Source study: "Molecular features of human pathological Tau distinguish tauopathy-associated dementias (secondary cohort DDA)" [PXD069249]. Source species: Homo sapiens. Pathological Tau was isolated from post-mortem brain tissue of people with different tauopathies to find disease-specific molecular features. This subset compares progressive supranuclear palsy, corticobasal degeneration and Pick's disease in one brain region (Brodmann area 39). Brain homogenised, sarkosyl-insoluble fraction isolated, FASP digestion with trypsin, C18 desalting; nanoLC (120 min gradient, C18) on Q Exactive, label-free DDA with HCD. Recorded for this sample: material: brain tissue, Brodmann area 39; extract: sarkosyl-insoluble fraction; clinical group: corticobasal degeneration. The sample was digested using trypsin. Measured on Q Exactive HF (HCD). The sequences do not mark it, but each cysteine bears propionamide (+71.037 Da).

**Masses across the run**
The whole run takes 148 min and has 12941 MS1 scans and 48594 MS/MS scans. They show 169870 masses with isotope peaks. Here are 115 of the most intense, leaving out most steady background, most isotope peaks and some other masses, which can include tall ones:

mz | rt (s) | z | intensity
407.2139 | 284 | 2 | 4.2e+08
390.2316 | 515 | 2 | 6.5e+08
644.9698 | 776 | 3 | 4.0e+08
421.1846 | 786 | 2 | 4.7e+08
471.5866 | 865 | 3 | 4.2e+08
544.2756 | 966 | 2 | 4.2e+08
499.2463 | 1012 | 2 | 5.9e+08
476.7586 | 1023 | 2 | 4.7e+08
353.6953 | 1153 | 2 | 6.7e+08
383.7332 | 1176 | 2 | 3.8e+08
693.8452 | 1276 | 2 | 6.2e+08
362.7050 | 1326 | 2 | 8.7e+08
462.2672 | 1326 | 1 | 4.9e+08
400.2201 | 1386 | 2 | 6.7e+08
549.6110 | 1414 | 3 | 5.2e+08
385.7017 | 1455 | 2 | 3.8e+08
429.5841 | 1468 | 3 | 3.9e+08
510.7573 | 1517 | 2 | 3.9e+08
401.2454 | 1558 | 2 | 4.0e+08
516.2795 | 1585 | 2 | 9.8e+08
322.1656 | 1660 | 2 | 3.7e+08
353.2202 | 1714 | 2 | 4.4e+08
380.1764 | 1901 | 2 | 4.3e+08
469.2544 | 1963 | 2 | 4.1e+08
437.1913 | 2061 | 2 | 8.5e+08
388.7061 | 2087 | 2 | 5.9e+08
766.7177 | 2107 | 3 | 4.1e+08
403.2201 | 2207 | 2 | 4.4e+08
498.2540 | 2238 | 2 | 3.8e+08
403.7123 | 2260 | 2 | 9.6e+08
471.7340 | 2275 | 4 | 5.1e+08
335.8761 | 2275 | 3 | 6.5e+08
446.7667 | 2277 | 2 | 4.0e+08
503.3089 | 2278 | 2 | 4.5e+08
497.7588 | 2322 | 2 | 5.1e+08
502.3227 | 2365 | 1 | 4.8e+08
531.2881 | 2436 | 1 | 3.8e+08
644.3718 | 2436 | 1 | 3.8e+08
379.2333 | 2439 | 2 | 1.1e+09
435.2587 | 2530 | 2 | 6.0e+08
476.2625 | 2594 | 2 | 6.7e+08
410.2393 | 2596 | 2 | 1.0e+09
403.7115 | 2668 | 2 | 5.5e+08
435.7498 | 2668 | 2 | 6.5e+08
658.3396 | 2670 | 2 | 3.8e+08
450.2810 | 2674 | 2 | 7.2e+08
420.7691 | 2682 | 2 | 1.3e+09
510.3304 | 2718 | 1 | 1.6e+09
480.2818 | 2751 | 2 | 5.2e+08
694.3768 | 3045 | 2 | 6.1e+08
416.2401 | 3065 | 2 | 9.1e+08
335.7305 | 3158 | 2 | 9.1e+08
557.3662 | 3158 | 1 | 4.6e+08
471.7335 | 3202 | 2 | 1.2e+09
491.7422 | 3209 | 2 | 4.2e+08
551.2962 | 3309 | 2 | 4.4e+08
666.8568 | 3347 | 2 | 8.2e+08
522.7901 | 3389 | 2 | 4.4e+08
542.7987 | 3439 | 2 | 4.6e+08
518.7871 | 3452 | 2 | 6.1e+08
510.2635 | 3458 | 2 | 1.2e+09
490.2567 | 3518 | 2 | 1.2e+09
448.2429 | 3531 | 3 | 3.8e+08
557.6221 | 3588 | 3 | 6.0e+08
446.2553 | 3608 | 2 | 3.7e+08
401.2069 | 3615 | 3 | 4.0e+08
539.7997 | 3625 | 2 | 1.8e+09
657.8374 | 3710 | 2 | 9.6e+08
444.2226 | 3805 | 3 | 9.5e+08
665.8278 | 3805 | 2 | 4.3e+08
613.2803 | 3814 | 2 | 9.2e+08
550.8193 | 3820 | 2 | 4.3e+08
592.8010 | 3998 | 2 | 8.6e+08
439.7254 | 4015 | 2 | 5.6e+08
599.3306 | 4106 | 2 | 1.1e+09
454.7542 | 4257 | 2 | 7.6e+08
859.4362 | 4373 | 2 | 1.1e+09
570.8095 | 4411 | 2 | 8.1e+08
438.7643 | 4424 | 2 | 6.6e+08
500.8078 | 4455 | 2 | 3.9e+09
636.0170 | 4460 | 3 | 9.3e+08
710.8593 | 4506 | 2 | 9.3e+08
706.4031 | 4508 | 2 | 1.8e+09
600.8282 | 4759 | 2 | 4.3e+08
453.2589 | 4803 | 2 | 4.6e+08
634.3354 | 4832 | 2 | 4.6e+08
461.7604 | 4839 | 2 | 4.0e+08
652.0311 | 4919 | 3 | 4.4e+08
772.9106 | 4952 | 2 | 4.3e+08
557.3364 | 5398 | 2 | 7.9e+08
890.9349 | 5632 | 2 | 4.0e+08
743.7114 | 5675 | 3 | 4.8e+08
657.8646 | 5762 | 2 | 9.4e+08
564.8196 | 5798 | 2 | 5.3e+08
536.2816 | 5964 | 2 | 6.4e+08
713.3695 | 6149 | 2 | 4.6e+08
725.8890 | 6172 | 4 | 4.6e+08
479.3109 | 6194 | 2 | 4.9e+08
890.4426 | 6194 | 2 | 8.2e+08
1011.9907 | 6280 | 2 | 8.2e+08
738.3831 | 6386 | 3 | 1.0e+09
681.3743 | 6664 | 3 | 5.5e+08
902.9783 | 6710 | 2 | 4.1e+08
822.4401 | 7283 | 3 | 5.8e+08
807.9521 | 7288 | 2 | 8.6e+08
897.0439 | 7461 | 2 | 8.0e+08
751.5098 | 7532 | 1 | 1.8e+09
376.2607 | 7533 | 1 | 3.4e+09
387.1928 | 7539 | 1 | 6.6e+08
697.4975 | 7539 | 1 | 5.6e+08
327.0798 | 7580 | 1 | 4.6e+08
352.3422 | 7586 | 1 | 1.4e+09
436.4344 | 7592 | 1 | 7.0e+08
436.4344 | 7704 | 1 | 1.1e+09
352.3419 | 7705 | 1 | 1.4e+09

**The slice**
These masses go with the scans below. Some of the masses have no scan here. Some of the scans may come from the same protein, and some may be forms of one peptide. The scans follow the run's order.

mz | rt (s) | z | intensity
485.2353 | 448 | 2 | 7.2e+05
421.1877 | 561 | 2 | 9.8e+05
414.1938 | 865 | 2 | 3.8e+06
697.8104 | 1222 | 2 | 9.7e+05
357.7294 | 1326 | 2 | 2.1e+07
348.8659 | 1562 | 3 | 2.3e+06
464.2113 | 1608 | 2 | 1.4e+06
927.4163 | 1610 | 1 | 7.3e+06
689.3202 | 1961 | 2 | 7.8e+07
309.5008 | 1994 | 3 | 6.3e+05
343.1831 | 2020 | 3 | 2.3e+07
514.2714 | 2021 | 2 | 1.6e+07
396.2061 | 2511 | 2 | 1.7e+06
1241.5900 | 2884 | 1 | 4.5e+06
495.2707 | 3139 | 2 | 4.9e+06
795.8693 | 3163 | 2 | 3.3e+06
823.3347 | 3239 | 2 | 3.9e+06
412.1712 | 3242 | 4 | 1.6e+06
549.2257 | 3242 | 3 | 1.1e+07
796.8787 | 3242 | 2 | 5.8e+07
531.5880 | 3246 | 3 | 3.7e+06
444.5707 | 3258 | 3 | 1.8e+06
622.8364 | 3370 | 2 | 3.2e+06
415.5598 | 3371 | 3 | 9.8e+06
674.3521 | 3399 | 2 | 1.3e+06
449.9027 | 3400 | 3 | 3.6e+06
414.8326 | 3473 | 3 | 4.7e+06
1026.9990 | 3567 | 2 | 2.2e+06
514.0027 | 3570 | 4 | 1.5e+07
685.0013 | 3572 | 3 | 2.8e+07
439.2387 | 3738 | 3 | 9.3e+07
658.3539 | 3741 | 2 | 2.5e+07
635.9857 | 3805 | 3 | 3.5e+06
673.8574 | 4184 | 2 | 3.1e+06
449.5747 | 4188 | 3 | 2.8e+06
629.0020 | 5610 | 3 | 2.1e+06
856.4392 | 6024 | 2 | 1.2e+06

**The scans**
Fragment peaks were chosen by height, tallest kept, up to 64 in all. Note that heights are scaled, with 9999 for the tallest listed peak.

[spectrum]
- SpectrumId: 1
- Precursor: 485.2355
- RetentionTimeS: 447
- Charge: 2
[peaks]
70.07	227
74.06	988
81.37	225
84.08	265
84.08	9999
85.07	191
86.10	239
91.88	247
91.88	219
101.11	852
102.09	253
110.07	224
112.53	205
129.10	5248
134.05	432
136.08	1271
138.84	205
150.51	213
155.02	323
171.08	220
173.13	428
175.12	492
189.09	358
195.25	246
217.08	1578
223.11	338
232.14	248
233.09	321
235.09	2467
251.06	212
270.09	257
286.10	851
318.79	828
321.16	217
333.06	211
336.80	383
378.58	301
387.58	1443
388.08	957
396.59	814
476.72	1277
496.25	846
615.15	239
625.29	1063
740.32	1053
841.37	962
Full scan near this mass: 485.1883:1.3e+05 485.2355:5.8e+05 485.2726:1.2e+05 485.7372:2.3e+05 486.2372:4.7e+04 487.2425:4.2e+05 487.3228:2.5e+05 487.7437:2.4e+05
Top hit: KTDEGTYR
ID confidence: 99%
From: Neural cell adhesion molecule 1 (NCAM1, P13591)
Fragment assignments:
  175.12 y1
  496.25 y4
  625.29 y5
  740.32 y6
  841.37 y7
  321.16 y2-17
  101.11 a1
  476.72 parent-17^2
  74.06 imm(T)
  84.08 imm(K-17)
  136.08 imm(Y)

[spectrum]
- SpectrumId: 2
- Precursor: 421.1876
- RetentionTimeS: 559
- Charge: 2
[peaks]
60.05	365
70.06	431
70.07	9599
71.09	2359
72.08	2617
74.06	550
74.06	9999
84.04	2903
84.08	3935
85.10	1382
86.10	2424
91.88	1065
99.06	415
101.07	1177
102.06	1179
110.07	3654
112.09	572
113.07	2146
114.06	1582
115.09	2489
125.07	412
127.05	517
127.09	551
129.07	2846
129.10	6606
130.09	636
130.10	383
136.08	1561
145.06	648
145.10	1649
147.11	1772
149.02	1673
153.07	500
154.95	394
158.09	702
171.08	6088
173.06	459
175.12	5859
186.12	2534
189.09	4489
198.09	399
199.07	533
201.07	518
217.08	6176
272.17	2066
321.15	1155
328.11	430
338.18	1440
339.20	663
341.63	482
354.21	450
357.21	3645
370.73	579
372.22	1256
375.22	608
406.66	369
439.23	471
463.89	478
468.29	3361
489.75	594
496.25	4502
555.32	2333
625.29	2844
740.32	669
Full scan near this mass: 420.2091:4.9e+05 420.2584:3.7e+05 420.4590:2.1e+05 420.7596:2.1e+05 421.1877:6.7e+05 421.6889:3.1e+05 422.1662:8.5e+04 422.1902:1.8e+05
Compared with scan 1, this peptide measures about 128.10 Da lighter. Shared peaks include scan 1's y1, y4, y5 and y6.
Top hit: TDEGTYR
ID confidence: 99%
From: Neural cell adhesion molecule 1 (NCAM1, P13591)
Fragment assignments:
  175.12 y1
  338.18 y2
  439.23 y3
  496.25 y4
  625.29 y5
  740.32 y6
  217.08 b2
  158.09 y1-17
  199.07 b2-18
  328.11 b3-18
  74.06 a1
  189.09 a2
  84.04 imm(E-18)
  102.06 imm(E)
  112.09 imm(R-17)
  136.08 imm(Y)

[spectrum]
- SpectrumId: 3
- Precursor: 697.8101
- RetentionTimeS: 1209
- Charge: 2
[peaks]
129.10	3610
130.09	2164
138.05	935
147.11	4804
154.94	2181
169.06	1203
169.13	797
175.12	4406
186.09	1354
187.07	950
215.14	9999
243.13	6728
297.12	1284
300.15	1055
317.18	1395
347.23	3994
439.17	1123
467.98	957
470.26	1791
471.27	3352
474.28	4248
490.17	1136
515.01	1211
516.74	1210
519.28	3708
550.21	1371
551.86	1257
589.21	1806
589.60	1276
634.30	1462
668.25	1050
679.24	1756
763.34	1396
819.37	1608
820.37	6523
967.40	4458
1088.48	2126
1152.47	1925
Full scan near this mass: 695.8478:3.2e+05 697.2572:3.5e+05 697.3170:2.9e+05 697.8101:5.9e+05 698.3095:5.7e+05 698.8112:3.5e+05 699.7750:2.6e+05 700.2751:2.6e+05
Top hit: LEGQM[Oxidation]GEDGN[Deamidated]SIK
ID confidence: 98%
From: Neural cell adhesion molecule 1 (NCAM1, P13591)
Fragment assignments:
  147.11 y1
  347.23 y3
  519.28 y5
  634.30 y6
  763.34 y7
  820.37 y8
  967.40 y9
  1152.47 y11
  243.13 b2
  300.15 b3
  129.10 y1-18
  130.09 y1-17
  1088.48 y11-64
  215.14 a2
  169.06 internal EG-18
  186.09 internal GQ
  187.07 internal EG

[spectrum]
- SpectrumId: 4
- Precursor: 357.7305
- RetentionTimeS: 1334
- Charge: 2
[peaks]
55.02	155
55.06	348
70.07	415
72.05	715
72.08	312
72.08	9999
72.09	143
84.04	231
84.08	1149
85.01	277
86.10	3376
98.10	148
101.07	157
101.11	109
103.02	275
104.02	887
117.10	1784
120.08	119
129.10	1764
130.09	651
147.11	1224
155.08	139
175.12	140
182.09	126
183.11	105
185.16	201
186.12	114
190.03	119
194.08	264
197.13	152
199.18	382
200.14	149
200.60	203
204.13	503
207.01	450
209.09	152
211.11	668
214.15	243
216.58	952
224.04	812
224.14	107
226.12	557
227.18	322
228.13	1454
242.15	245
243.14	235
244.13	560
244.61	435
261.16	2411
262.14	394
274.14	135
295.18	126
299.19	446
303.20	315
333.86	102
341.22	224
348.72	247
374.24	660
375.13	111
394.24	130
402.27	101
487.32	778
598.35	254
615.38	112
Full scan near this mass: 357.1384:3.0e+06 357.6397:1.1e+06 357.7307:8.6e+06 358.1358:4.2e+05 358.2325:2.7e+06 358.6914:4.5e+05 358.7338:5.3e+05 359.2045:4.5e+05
Top hit: AGVLVQK
ID confidence: 40%
Runners-up: QALVVGK (prob. 35%)
The evidence is split between these peptides.
From: Helicase ARIP4 (RAD54L2, Q9Y4B4), if the peptide is right
Fragment assignments, taking the likeliest candidate:
  147.11 y1
  374.24 y3
  487.32 y4
  228.13 b3
  341.22 b4
  129.10 y1-18
  130.09 y1-17
  101.07 a2
  200.14 a3
  348.72 parent-18^2
  72.08 imm(V)
  84.04 imm(Q-17)
  84.08 imm(K-17)
  86.10 imm(L/I)
  101.11 imm(K)

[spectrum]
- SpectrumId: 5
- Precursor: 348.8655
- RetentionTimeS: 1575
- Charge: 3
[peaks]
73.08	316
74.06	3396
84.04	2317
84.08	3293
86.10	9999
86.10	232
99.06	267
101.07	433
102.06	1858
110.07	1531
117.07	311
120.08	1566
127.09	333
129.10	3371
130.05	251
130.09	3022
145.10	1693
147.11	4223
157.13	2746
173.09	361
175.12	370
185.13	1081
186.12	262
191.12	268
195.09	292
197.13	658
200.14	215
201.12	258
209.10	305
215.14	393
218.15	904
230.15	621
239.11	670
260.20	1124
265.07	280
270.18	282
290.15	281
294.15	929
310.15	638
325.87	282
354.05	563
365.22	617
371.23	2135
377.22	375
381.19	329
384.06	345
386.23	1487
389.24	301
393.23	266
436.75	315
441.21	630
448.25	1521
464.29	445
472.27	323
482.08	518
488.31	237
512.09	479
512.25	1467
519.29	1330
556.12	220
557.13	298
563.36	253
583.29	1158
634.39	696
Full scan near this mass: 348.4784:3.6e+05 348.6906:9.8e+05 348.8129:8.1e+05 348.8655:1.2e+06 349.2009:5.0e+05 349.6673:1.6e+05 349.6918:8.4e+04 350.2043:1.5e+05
Top hit: TATHAVVFAK
ID confidence: 99%
From: Peroxisomal acyl-coenzyme A oxidase 3 (ACOX3, O15254)
Fragment assignments:
  147.11 y1
  74.06 y1^2
  218.15 y2
  365.22 y3
  464.29 y4
  563.36 y5
  634.39 y6
  386.23 y7^2
  436.75 y8^2
  472.27 y9^2
  173.09 b2
  129.10 y1-18
  130.09 y1-17
  200.14 y2-18
  201.12 y2-17
  145.10 a2
  270.18 internal AVV
  310.15 internal ATH
  381.19 internal ATHA
  84.08 imm(K-17)
  110.07 imm(H)
  120.08 imm(F)

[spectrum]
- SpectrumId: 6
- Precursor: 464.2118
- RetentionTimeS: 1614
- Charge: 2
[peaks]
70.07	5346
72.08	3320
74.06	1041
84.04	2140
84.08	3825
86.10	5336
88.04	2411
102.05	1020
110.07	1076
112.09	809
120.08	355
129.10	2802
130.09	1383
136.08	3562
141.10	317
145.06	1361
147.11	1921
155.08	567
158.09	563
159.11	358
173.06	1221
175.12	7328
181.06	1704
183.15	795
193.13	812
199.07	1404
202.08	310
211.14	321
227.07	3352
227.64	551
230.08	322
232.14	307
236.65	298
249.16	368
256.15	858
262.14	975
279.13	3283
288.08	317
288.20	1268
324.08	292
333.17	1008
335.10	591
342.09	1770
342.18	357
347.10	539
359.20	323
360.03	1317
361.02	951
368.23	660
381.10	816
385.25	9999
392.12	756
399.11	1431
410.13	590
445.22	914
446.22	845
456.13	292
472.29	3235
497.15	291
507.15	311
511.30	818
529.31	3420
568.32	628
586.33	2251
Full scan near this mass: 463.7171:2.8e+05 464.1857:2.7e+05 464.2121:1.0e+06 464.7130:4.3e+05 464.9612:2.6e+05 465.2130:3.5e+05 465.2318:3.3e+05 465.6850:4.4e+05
Top hit: [Gln->pyro-Glu]-QDDGGSPIR
ID confidence: 99%
From: Neural cell adhesion molecule 1 (NCAM1, P13591)
Fragment assignments:
  175.12 y1
  288.20 y2
  385.25 y3
  472.29 y4
  236.65 y4^2
  529.31 y5
  586.33 y6
  227.07 b2
  342.09 b3
  399.11 b4
  456.13 b5
  158.09 y1-17
  368.23 y3-17
  227.64 y4-18^2
  511.30 y5-18
  256.15 y5-18^2
  568.32 y6-18
  342.18 y7-18^2
  324.08 b3-18
  381.10 b4-18
  84.04 a1
  199.07 a2
  145.06 internal GS
  173.06 internal DG
  183.15 internal PI-28
  202.08 internal GGS
  211.14 internal PI
  230.08 internal DGG
  288.08 internal DDG
  70.07 imm(P)
  86.10 imm(L/I)
  88.04 imm(D)
  112.09 imm(R-17)

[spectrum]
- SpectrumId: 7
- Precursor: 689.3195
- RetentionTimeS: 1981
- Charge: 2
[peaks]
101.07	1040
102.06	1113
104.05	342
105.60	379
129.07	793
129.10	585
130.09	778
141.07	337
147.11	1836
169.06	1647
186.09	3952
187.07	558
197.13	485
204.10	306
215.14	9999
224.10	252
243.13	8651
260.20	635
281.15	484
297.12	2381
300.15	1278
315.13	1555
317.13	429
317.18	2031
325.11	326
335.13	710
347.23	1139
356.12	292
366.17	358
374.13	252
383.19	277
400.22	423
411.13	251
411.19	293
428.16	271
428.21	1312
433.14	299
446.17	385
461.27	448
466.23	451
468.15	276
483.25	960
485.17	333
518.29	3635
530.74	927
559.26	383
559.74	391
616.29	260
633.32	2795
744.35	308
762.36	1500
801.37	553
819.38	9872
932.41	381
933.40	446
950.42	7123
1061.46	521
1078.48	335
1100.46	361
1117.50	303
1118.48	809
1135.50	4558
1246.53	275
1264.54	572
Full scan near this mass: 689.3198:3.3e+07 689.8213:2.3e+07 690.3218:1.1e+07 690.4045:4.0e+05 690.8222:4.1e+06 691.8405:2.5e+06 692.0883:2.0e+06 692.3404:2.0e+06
Relative to scan 3, the neutral mass is about 16.98 Da lighter. Shared peaks include that scan's b2, b3, y1 and y3. Moved by the same mass: that scan's y9 to 950.42, y11 to 1135.50.
Top hit: LEGQMGEDGNSIK
ID confidence: 99%
From: Neural cell adhesion molecule 1 (NCAM1, P13591)
Fragment assignments:
  147.11 y1
  260.20 y2
  347.23 y3
  461.27 y4
  518.29 y5
  633.32 y6
  762.36 y7
  819.38 y8
  950.42 y9
  1078.48 y10
  1135.50 y11
  1264.54 y12
  243.13 b2
  300.15 b3
  428.21 b4
  559.26 b5
  129.10 y1-18
  130.09 y1-17
  616.29 y6-17
  744.35 y7-18
  801.37 y8-18
  932.41 y9-18
  933.40 y9-17
  1061.46 y10-17
  530.74 y10-18^2
  1117.50 y11-18
  1118.48 y11-17
  559.74 y11-17^2
  1246.53 y12-18
  411.19 b4-17
  215.14 a2
  400.22 a4
  169.06 internal EG-18
  186.09 internal GQ
  187.07 internal EG
  297.12 internal EGQ-18
  315.13 internal EGQ
  317.13 internal GQM
  374.13 internal DGNS
  433.14 internal MGED
  446.17 internal EGQM
  101.07 imm(Q)
  102.06 imm(E)
  104.05 imm(M)

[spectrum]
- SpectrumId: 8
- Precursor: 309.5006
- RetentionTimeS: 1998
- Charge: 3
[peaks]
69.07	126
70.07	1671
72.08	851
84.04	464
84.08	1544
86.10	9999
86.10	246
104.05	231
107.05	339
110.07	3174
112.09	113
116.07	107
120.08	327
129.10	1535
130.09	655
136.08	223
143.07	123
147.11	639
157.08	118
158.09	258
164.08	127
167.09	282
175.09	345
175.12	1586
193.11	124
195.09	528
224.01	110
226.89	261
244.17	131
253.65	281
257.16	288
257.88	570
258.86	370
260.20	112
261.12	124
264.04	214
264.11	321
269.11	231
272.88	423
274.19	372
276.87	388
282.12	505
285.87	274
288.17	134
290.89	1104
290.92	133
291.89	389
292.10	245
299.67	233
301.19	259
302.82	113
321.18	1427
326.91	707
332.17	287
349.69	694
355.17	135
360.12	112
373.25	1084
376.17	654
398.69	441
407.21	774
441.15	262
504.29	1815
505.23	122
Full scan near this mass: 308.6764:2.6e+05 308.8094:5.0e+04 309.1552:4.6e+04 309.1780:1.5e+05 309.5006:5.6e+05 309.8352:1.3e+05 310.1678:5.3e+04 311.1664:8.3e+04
Top hit: LDGHMVVR
ID confidence: 99%
From: Neural cell adhesion molecule 1 (NCAM1, P13591)
Fragment assignments:
  175.12 y1
  274.19 y2
  373.25 y3
  504.29 y4
  321.18 y5^2
  349.69 y6^2
  407.21 y7^2
  158.09 y1-17
  257.16 y2-17
  398.69 y7-17^2
  167.09 internal GH-28
  195.09 internal GH
  269.11 internal HM
  441.15 internal DGHM
  72.08 imm(V)
  86.10 imm(L/I)
  104.05 imm(M)
  110.07 imm(H)
  112.09 imm(R-17)

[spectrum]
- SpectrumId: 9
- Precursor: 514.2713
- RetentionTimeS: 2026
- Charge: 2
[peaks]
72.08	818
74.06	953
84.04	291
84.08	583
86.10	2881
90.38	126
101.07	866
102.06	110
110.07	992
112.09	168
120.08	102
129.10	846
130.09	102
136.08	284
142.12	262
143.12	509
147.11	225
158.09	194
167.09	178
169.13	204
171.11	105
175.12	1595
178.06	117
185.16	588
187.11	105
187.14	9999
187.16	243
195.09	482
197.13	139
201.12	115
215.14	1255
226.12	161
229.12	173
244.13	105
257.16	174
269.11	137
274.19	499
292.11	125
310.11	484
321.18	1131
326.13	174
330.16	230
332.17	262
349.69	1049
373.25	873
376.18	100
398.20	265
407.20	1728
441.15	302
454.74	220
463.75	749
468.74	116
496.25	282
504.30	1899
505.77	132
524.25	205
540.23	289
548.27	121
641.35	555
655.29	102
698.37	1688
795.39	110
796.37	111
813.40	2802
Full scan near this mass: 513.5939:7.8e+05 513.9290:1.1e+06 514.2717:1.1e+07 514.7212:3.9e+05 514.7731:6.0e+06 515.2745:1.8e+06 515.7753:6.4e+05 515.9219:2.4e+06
Compared with scan 8, this peptide measures about 101.05 Da heavier. The peaks in common include scan 8's y1, y2, y3, y4, y5^2, y6^2 and y7^2.
Top hit: TLDGHMVVR
ID confidence: 99%
From: Neural cell adhesion molecule 1 (NCAM1, P13591)
Fragment assignments:
  175.12 y1
  274.19 y2
  373.25 y3
  504.30 y4
  641.35 y5
  321.18 y5^2
  698.37 y6
  349.69 y6^2
  813.40 y7
  407.20 y7^2
  463.75 y8^2
  215.14 b2
  330.16 b3
  524.25 b5
  655.29 b6
  158.09 y1-17
  257.16 y2-17
  795.39 y7-18
  796.37 y7-17
  398.20 y7-18^2
  454.74 y8-18^2
  197.13 b2-18
  74.06 a1
  187.14 a2
  496.25 a5
  167.09 internal GH-28
  195.09 internal GH
  201.12 internal LD-28
  229.12 internal LD
  269.11 internal HM
  310.11 internal DGH
  326.13 internal GHM
  441.15 internal DGHM
  72.08 imm(V)
  86.10 imm(L/I)
  110.07 imm(H)
  112.09 imm(R-17)

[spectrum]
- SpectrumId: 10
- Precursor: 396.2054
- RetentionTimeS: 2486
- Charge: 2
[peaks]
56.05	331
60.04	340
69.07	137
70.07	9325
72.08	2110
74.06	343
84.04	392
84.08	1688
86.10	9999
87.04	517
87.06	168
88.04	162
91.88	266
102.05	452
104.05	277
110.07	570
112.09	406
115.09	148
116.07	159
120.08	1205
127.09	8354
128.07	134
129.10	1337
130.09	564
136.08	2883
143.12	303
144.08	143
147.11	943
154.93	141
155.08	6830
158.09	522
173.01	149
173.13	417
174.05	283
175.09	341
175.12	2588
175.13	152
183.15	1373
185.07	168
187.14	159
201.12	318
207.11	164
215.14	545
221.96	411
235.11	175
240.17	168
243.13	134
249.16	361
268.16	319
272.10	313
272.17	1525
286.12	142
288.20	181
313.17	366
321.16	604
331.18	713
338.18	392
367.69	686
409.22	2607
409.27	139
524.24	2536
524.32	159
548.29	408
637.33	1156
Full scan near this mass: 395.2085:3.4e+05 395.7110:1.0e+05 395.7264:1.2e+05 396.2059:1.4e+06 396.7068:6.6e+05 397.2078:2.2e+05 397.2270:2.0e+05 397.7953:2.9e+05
Top hit: GPLDAYR
ID confidence: 99%
From: Peroxisomal acyl-coenzyme A oxidase 3 (ACOX3, O15254)
Fragment assignments:
  175.12 y1
  338.18 y2
  409.22 y3
  524.24 y4
  637.33 y5
  367.69 y6^2
  155.08 b2
  268.16 b3
  158.09 y1-17
  321.16 y2-17
  127.09 a2
  240.17 a3
  207.11 internal AY-28
  235.11 internal AY
  70.07 imm(P)
  86.10 imm(L/I)
  88.04 imm(D)
  112.09 imm(R-17)
  136.08 imm(Y)

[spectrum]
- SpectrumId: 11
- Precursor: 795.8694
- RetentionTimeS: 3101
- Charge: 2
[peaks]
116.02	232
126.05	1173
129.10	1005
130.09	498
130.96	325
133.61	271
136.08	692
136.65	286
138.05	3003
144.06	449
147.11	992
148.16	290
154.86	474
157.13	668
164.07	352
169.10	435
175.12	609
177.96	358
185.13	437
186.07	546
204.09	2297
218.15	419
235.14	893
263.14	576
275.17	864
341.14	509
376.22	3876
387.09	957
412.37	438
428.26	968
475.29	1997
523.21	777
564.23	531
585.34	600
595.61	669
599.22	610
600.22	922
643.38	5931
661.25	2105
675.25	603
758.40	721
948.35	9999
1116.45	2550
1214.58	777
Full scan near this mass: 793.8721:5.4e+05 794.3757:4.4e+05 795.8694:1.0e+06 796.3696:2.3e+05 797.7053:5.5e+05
Top hit: M[Oxidation]SESLD[Dehydrated]TADPAVTGAK
ID confidence: 65%
Runners-up: M[Oxidation]SESLDT[Dehydrated]ADPAVTGAK (prob. 5%); M[Oxidation]S[Dehydrated]ESLDTADPAVTGAK (prob. 5%); M[Oxidation]SES[Dehydrated]LDTADPAVTGAK (prob. 5%)
Localization is not certain.
From: Ras-related protein Rab-3A (RAB3A, P20336)
Fragment assignments, taking the likeliest candidate:
  147.11 y1
  218.15 y2
  275.17 y3
  376.22 y4
  475.29 y5
  643.38 y7
  758.40 y8
  564.23 b5
  661.25 b6
  948.35 b9
  1116.45 b11
  129.10 y1-18
  130.09 y1-17
  169.10 internal PA

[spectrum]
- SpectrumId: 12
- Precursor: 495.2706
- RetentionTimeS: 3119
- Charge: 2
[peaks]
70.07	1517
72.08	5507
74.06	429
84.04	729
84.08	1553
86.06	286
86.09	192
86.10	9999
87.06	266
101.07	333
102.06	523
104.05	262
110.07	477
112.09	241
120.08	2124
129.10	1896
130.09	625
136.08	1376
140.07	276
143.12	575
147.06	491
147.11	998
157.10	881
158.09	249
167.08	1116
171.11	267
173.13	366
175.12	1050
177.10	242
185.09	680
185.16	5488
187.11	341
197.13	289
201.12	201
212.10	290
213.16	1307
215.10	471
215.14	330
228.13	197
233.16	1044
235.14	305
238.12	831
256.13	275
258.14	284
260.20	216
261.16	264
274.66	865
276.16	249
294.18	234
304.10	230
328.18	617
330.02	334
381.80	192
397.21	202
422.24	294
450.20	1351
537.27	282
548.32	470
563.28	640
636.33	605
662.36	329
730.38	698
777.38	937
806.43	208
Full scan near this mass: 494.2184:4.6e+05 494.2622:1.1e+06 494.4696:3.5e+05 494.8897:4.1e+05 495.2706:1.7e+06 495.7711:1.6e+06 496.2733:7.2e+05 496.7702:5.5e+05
Top hit: LVDVICEK
ID confidence: 99%
From: Ras-related protein Rab-3A (RAB3A, P20336) (or a close relative)
Fragment assignments:
  147.11 y1
  276.16 y2
  450.20 y3
  563.28 y4
  662.36 y5
  777.38 y6
  213.16 b2
  328.18 b3
  129.10 y1-18
  130.09 y1-17
  258.14 y2-18
  185.16 a2
  187.11 internal VD-28
  215.10 internal VD
  304.10 internal CE
  72.08 imm(V)
  84.04 imm(E-18)
  84.08 imm(K-17)
  86.10 imm(L/I)
  102.06 imm(E)

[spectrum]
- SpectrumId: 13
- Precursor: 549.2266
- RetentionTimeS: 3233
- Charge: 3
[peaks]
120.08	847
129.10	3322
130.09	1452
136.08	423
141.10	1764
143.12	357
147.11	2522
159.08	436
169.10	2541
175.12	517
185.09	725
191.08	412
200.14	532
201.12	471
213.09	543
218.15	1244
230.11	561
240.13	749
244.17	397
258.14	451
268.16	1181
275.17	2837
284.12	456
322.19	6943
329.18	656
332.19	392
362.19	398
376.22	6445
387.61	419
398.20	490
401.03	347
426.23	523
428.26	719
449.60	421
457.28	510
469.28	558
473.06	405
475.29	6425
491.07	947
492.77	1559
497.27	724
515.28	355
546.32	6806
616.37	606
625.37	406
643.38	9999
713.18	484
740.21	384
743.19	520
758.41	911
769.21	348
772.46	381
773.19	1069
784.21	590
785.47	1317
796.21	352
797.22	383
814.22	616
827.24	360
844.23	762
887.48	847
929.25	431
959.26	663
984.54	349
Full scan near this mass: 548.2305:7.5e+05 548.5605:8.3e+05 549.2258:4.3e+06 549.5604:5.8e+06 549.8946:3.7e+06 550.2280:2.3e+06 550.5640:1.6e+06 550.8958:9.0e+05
Top hit: MSESLDTADPAVTGAK with an iron(III) ion in place of three protons (+52.911 Da); the site is not settled
ID confidence: 90%
From: Ras-related protein Rab-3A (RAB3A, P20336)
Fragment assignments:
  147.11 y1
  218.15 y2
  275.17 y3
  376.22 y4
  475.29 y5
  546.32 y6
  643.38 y7
  322.19 y7^2
  758.41 y8
  401.03 b3
  129.10 y1-18
  130.09 y1-17
  200.14 y2-18
  201.12 y2-17
  258.14 y3-17
  457.28 y5-18
  625.37 y7-18
  191.08 a2
  141.10 internal PA-28
  159.08 internal TG
  169.10 internal PA
  185.09 internal DP-28
  213.09 internal DP
  230.11 internal TGA
  268.16 internal PAV
  284.12 internal ADP
  329.18 internal AVTG
  426.23 internal PAVTG
  497.27 internal PAVTGA

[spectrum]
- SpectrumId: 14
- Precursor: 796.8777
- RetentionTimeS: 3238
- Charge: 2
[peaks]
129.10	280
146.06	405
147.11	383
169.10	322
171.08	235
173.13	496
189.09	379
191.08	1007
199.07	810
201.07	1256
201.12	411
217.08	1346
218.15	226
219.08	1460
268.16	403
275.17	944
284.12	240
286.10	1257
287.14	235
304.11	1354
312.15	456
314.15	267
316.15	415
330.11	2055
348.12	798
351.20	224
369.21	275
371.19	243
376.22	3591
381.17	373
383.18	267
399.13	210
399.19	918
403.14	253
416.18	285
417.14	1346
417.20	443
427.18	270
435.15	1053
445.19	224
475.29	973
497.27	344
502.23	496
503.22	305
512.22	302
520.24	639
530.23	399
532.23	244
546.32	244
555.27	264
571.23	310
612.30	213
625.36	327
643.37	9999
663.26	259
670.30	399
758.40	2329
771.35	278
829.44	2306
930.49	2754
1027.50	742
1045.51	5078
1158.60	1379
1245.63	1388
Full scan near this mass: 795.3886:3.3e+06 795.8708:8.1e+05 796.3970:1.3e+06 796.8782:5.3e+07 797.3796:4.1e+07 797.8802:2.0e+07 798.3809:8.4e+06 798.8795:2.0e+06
Compared with scan 13, the neutral mass is about 52.92 Da lighter. Shared peaks include scan 13's y1, y2, y3, y4, y5, y6, y7 and y8. Shifted by that mass: that scan's b3 to 348.12.
Top hit: MSESLDTADPAVTGAK
ID confidence: 99%
From: Ras-related protein Rab-3A (RAB3A, P20336)
Fragment assignments:
  147.11 y1
  218.15 y2
  275.17 y3
  376.22 y4
  475.29 y5
  546.32 y6
  643.37 y7
  758.40 y8
  829.44 y9
  930.49 y10
  1045.51 y11
  1158.60 y12
  1245.63 y13
  219.08 b2
  348.12 b3
  435.15 b4
  663.26 b6
  129.10 y1-18
  201.12 y2-17
  625.36 y7-18
  371.19 y8-17^2
  1027.50 y11-18
  201.07 b2-18
  330.11 b3-18
  417.14 b4-18
  530.23 b5-18
  191.08 a2
  169.10 internal PA
  189.09 internal SE-28
  199.07 internal SE-18
  217.08 internal SE
  268.16 internal PAV
  284.12 internal ADP
  286.10 internal SES-18
  304.11 internal SES
  316.15 internal SLD
  369.21 internal PAVT
  403.14 internal DTAD
  417.20 internal SESL
  445.19 internal ESLD
  497.27 internal PAVTGA

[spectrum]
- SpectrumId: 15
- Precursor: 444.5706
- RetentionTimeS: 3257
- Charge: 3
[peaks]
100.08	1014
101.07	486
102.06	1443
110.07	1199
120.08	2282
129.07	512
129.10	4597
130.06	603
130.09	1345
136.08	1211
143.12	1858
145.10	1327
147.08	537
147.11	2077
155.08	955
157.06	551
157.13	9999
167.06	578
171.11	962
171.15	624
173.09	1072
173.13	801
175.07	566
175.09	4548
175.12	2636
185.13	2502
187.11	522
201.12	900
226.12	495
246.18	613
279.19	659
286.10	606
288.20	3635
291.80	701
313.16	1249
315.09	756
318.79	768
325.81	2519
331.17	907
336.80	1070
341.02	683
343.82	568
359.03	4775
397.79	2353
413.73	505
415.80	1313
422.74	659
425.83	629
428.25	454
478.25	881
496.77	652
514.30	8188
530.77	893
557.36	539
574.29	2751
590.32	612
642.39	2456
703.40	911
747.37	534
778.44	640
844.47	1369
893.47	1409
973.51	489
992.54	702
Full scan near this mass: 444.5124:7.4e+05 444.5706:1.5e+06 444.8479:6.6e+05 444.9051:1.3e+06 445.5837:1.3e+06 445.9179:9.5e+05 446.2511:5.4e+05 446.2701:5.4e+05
Top hit: ALSSEW[Oxidation]KPEIR
ID confidence: 90%
From: Neural cell adhesion molecule 1 (NCAM1, P13591)
Fragment assignments:
  175.12 y1
  288.20 y2
  514.30 y4
  642.39 y5
  844.47 y6
  422.74 y6^2
  973.51 y7
  530.77 y8^2
  574.29 y9^2
  185.13 b2
  413.73 y6-18^2
  478.25 y7-18^2
  157.13 a2
  102.06 imm(E)

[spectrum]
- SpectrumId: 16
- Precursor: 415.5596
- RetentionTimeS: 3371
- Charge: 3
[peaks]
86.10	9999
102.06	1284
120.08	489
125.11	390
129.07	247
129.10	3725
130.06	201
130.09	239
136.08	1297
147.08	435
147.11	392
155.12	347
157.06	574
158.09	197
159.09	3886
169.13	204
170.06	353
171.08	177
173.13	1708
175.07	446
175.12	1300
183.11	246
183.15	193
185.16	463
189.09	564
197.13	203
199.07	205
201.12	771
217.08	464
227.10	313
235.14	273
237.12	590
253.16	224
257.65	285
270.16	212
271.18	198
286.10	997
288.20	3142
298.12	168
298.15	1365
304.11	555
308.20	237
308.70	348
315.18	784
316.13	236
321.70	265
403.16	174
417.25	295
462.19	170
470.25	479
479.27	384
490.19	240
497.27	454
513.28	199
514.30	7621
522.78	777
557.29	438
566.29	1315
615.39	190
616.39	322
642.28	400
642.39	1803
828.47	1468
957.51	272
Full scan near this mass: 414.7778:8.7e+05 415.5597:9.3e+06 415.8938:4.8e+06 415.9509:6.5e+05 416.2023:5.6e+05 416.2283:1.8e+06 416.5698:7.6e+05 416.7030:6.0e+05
Relative to scan 15, the neutral mass is about 87.03 Da lighter. Recurring here: that scan's y1, y2, y4 and y5.
Top hit: LSSEWKPEIR
ID confidence: 99%
From: Neural cell adhesion molecule 1 (NCAM1, P13591)
Fragment assignments:
  175.12 y1
  288.20 y2
  417.25 y3
  514.30 y4
  257.65 y4^2
  642.39 y5
  321.70 y5^2
  828.47 y6
  957.51 y7
  522.78 y8^2
  566.29 y9^2
  201.12 b2
  158.09 y1-17
  271.18 y2-17
  497.27 y4-17
  470.25 y7-18^2
  557.29 y9-18^2
  183.11 b2-18
  173.13 a2
  147.08 internal SS-28
  157.06 internal SS-18
  175.07 internal SS
  189.09 internal SE-28
  199.07 internal SE-18
  217.08 internal SE
  227.10 internal PE
  286.10 internal SSE-18
  298.12 internal EW-18
  304.11 internal SSE
  315.18 internal WK
  316.13 internal EW
  403.16 internal SEW
  490.19 internal SSEW
  86.10 imm(L/I)
  102.06 imm(E)
  159.09 imm(W)

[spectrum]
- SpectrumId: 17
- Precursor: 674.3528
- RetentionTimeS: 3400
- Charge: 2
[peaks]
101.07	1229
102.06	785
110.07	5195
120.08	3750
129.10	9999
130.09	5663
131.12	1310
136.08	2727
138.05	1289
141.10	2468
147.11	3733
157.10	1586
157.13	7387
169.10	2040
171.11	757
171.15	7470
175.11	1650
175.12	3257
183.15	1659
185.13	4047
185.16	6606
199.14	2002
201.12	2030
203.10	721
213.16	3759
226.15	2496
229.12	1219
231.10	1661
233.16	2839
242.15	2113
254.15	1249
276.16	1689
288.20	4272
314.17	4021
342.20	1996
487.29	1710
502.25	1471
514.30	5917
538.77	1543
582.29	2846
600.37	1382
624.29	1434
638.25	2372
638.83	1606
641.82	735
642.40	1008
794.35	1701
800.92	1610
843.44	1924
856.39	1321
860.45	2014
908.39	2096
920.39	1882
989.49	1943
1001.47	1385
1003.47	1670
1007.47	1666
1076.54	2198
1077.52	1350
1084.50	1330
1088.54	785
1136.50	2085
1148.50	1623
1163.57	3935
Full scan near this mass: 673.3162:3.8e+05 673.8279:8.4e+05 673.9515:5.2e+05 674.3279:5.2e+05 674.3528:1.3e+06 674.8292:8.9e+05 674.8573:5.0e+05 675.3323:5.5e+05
Relative to scan 15, this peptide measures about 16.00 Da heavier. The peaks in common include that scan's b2, y1, y2, y4 and y5. Shifted by that mass, divided by the ion's charge: that scan's y6 to 860.45, y7 to 989.49, y8^2 to 538.77, y9^2 to 582.29.
Top hit: ALSSEW[Dioxidation]KPEIR
ID confidence: 90%
From: Neural cell adhesion molecule 1 (NCAM1, P13591)
Fragment assignments:
  175.12 y1
  288.20 y2
  514.30 y4
  642.40 y5
  860.45 y6
  989.49 y7
  1076.54 y8
  538.77 y8^2
  1163.57 y9
  582.29 y9^2
  638.83 y10^2
  185.13 b2
  843.44 y6-17
  254.15 b3-18
  157.13 a2
  102.06 imm(E)

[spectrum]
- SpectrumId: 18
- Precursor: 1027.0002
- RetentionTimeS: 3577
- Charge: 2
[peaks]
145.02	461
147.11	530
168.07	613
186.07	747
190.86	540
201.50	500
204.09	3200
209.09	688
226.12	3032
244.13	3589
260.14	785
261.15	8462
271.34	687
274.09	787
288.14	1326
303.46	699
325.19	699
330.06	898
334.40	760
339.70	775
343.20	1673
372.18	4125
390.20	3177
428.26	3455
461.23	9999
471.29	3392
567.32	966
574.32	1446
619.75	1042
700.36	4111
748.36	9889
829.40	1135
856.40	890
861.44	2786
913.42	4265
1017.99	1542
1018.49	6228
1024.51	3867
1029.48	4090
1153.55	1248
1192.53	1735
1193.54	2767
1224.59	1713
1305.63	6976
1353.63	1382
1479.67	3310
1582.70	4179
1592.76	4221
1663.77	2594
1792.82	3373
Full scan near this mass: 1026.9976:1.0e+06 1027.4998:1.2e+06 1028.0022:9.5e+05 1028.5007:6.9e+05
Top hit: KVDKNDEAEYICIAENK
ID confidence: 99%
From: Neural cell adhesion molecule 1 (NCAM1, P13591)
Fragment assignments:
  147.11 y1
  261.15 y2
  390.20 y3
  461.23 y4
  574.32 y5
  748.36 y6
  861.44 y7
  1024.51 y8
  1153.55 y9
  1224.59 y10
  1353.63 y11
  1582.70 y13
  913.42 y15^2
  343.20 b3
  471.29 b4
  700.36 b6
  829.40 b7
  1029.48 b9
  1192.53 b10
  1305.63 b11
  1479.67 b12
  1592.76 b13
  1663.77 b14
  1792.82 b15
  244.13 y2-17
  372.18 y3-18
  325.19 b3-18
  567.32 b5-18
  1017.99 parent-18^2
  1018.49 parent-17^2
  260.14 internal IC-28
  288.14 internal IC

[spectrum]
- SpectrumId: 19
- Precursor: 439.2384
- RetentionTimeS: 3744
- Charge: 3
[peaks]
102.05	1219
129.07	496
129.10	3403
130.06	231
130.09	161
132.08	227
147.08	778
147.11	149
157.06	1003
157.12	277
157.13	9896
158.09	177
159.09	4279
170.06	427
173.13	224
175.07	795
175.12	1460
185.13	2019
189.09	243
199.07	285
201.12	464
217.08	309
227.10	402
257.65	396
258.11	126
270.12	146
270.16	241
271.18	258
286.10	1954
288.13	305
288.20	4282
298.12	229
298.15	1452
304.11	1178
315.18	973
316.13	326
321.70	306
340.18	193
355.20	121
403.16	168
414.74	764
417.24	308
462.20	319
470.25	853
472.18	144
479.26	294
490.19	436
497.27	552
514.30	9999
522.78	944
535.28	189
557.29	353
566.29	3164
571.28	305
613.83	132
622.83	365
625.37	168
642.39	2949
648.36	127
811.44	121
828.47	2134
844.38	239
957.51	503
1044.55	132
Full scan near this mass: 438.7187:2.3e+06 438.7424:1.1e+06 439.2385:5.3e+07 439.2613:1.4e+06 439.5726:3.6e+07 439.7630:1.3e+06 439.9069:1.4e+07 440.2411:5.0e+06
Against scan 15, this peptide measures about 16.00 Da lighter. Recurring here: that scan's b2, y1, y2, y4 and y5. Moved by the same mass, divided by the ion's charge: that scan's y6 to 828.47, y6^2 to 414.74, y7 to 957.51, y8^2 to 522.78, y9^2 to 566.29.
Top hit: ALSSEWKPEIR
ID confidence: 99%
From: Neural cell adhesion molecule 1 (NCAM1, P13591)
Fragment assignments:
  175.12 y1
  288.20 y2
  417.24 y3
  514.30 y4
  257.65 y4^2
  642.39 y5
  321.70 y5^2
  828.47 y6
  414.74 y6^2
  957.51 y7
  479.26 y7^2
  1044.55 y8
  522.78 y8^2
  566.29 y9^2
  622.83 y10^2
  185.13 b2
  158.09 y1-17
  271.18 y2-17
  497.27 y4-17
  625.37 y5-17
  811.44 y6-17
  470.25 y7-18^2
  557.29 y9-18^2
  613.83 y10-18^2
  157.13 a2
  147.08 internal SS-28
  157.06 internal SS-18
  173.13 internal LS-28
  175.07 internal SS
  189.09 internal SE-28
  199.07 internal SE-18
  201.12 internal LS
  217.08 internal SE
  227.10 internal PE
  286.10 internal SSE-18
  288.13 internal EW-28
  298.12 internal EW-18
  304.11 internal SSE
  315.18 internal WK
  316.13 internal EW
  340.18 internal PEI
  355.20 internal KPE
  403.16 internal SEW
  490.19 internal SSEW
  102.05 imm(E)
  159.09 imm(W)

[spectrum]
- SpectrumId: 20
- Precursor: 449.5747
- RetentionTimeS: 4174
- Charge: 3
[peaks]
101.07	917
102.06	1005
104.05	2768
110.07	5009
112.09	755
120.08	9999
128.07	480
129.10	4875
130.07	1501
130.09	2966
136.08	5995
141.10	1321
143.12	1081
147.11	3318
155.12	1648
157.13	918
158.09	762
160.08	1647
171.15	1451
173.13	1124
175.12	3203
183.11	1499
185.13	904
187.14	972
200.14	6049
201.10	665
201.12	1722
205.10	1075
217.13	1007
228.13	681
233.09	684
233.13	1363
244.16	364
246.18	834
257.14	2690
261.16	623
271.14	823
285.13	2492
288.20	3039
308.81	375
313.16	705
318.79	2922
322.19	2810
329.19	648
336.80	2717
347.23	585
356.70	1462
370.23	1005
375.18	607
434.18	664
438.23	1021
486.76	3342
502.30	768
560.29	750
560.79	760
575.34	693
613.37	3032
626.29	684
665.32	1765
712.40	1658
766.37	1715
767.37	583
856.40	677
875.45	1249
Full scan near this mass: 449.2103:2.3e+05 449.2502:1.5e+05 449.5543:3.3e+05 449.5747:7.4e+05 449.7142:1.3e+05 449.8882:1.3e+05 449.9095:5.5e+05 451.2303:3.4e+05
Top hit: NIFPYHEVTVK
ID confidence: 99%
From: Glycogen debranching enzyme (AGL, P35573)
Fragment assignments:
  147.11 y1
  246.18 y2
  347.23 y3
  575.34 y5
  712.40 y6
  356.70 y6^2
  875.45 y7
  438.23 y7^2
  486.76 y8^2
  560.29 y9^2
  228.13 b2
  129.10 y1-18
  130.09 y1-17
  200.14 a2
  173.13 internal VT-28
  183.11 internal VT-18
  201.12 internal VT
  626.29 internal PYHEV
  102.06 imm(E)
  110.07 imm(H)
  120.08 imm(F)
  136.08 imm(Y)
  560.79 y9^2 M+1

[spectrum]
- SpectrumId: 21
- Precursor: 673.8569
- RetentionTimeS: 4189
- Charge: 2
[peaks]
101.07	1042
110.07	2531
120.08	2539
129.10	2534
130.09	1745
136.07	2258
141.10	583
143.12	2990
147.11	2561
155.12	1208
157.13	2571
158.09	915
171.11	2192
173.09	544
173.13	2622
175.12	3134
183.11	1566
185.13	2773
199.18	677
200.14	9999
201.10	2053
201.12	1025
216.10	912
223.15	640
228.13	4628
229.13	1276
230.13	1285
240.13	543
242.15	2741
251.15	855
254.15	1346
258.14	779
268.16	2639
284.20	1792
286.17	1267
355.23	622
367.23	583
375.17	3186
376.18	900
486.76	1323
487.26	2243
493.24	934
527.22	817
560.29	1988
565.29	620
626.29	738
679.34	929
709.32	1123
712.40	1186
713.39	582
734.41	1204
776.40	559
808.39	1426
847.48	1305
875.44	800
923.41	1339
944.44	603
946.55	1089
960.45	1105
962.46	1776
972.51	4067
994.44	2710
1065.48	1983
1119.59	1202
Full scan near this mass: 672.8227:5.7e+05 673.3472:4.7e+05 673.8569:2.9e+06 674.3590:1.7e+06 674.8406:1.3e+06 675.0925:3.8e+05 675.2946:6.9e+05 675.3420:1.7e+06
Same neutral mass as scan 20, in a different charge state and at about the same time. Recurring here: scan 20's b2, y1, y6, y8^2 and y9^2.
Top hit: NIFPYHEVTVK
ID confidence: 90%
From: Glycogen debranching enzyme (AGL, P35573)
Fragment assignments:
  147.11 y1
  712.40 y6
  972.51 y8
  486.76 y8^2
  560.29 y9^2
  228.13 b2
  129.10 y1-18
  130.09 y1-17
  200.14 a2
  527.22 internal PYHE
  626.29 internal PYHEV
  110.07 imm(H)
  120.08 imm(F)
  136.07 imm(Y)

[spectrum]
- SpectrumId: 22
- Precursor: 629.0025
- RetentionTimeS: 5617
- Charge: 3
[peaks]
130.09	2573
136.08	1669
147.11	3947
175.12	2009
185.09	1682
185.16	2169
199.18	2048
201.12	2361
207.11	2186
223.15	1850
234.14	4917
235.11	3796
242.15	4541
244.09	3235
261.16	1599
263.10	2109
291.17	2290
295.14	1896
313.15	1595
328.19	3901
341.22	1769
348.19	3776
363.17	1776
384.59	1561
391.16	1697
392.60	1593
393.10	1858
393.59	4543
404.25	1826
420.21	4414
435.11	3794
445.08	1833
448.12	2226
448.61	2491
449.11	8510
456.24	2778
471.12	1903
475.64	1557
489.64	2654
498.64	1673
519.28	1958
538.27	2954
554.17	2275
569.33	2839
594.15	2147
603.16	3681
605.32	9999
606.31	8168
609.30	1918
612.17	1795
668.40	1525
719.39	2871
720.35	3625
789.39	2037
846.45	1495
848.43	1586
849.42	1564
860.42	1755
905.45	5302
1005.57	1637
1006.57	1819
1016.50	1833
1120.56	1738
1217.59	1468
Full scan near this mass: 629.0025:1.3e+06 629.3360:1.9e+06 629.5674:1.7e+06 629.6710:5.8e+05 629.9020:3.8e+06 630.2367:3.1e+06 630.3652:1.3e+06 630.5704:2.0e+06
Top hit: LQVDIVPSQGEISVGESK
ID confidence: 99%
From: Neural cell adhesion molecule 1 (NCAM1, P13591)
Fragment assignments:
  147.11 y1
  234.14 y2
  420.21 y4
  519.28 y5
  606.31 y6
  719.39 y7
  848.43 y8
  905.45 y9
  1120.56 y11
  1217.59 y12
  609.30 y12^2
  242.15 b2
  341.22 b3
  456.24 b4
  569.33 b5
  668.40 b6
  130.09 y1-17
  295.14 y6-17^2
  1016.50 y10-17
  313.15 internal PSQ
  328.19 internal VDI

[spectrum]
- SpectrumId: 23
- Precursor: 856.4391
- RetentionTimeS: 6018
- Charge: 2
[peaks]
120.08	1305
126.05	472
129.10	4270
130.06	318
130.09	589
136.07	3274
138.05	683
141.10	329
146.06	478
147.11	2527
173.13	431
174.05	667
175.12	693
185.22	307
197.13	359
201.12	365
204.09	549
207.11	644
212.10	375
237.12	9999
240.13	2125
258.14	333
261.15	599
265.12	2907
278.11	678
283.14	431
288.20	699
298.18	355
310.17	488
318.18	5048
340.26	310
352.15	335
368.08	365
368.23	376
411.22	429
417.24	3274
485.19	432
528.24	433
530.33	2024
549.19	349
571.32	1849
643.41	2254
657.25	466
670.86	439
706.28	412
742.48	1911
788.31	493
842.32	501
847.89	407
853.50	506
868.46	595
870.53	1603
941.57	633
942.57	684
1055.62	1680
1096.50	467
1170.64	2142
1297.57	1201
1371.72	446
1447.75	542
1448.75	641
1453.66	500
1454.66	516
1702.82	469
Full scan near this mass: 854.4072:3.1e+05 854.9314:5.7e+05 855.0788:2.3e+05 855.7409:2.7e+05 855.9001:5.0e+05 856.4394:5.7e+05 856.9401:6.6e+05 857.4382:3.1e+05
Top hit: TYSW[Trp->Kynurenin]DNAQVILVGNK
ID confidence: 45%
Runners-up: TYSW[Trp->Kynurenin]DNAQVLLVGNK (prob. 45%)
The sequence fits with Ile and with Leu.
From: Ras-related protein Rab-3A (RAB3A, P20336) (or a close relative)
Fragment assignments, taking the likeliest candidate:
  147.11 y1
  261.15 y2
  318.18 y3
  417.24 y4
  530.33 y5
  643.41 y6
  742.48 y7
  870.53 y8
  941.57 y9
  1055.62 y10
  1170.64 y11
  1447.75 y13
  265.12 b2
  352.15 b3
  657.25 b5
  842.32 b7
  129.10 y1-18
  130.09 y1-17
  853.50 y8-17
  237.12 a2
  278.11 internal SW[Trp->Kynurenin]
  136.07 imm(Y)
  942.57 y9 M+1
  1448.75 y13 M+1

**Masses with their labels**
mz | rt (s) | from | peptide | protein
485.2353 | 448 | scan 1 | KTDEGTYR | NCAM1
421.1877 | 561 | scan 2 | TDEGTYR | NCAM1
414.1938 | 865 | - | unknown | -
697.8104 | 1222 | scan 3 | LEGQM[Oxidation]GEDGN[Deamidated]SIK | NCAM1
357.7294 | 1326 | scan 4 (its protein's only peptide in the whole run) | AGVLVQK (only a guess) | RAD54L2, if the peptide is right (rests on one peptide)
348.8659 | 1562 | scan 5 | TATHAVVFAK | ACOX3
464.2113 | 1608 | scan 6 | [Gln->pyro-Glu]-QDDGGSPIR | NCAM1
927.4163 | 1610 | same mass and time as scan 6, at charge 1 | [Gln->pyro-Glu]-QDDGGSPIR | NCAM1
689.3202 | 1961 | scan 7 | LEGQMGEDGNSIK | NCAM1
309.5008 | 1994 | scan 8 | LDGHMVVR | NCAM1
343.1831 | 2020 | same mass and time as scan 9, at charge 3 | TLDGHMVVR | NCAM1
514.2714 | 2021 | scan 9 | TLDGHMVVR | NCAM1
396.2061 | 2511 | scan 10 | GPLDAYR | ACOX3
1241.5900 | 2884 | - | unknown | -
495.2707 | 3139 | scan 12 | LVDVICEK | RAB3A (or a close relative)
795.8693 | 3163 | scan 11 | M[Oxidation]SESLD[Dehydrated]TADPAVTGAK (site uncertain) | RAB3A
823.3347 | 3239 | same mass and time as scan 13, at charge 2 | MSESLDTADPAVTGAK, carrying an iron(III) ion in place of three protons (+52.911 Da) at an undetermined site | RAB3A
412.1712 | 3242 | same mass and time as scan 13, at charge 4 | MSESLDTADPAVTGAK plus an iron(III) ion in place of three protons (+52.911 Da), site not determined | RAB3A
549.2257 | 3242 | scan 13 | MSESLDTADPAVTGAK, carrying an iron(III) ion in place of three protons (+52.911 Da) at an undetermined site | RAB3A
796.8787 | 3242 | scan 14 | MSESLDTADPAVTGAK | RAB3A
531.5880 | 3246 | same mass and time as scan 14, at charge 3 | MSESLDTADPAVTGAK | RAB3A
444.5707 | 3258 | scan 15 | ALSSEW[Oxidation]KPEIR | NCAM1
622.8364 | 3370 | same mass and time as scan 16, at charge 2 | LSSEWKPEIR | NCAM1
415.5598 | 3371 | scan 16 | LSSEWKPEIR | NCAM1
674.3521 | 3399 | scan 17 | ALSSEW[Dioxidation]KPEIR | NCAM1
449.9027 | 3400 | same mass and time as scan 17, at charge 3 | ALSSEW[Dioxidation]KPEIR | NCAM1
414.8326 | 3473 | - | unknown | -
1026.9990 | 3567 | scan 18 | KVDKNDEAEYICIAENK | NCAM1
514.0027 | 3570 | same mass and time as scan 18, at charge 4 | KVDKNDEAEYICIAENK | NCAM1
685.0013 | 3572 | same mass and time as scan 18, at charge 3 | KVDKNDEAEYICIAENK | NCAM1
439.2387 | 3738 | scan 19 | ALSSEWKPEIR | NCAM1
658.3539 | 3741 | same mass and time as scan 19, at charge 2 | ALSSEWKPEIR | NCAM1
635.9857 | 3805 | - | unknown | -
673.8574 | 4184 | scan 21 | NIFPYHEVTVK | AGL
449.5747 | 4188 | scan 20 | NIFPYHEVTVK | AGL
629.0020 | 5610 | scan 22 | LQVDIVPSQGEISVGESK | NCAM1
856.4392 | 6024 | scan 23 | TYSW[Trp->Kynurenin]DNAQVILVGNK (I or L uncertain) | RAB3A (or a close relative)

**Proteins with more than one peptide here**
- Scans 1, 2, 3, 6, 7, 8, 9, 15, 16, 17, 18, 19 and 22: 10 peptides of Neural cell adhesion molecule 1 (NCAM1, P13591). These scans cover residues 20-37, 181-188, 276-292, 364-372, 617-629, 635-643 and 651-661 of its 858 residues.
- Scans 5 and 10: 2 peptides of Peroxisomal acyl-coenzyme A oxidase 3 (ACOX3, O15254). These scans cover residues 19-25 and 203-212 of its 700 residues.
- Scans 11, 12, 13, 14 and 23: 3 peptides of Ras-related protein Rab-3A (RAB3A, P20336). These scans cover residues 122-136 and 179-202 of its 220 residues. 2 of the peptides could also come from a close relative.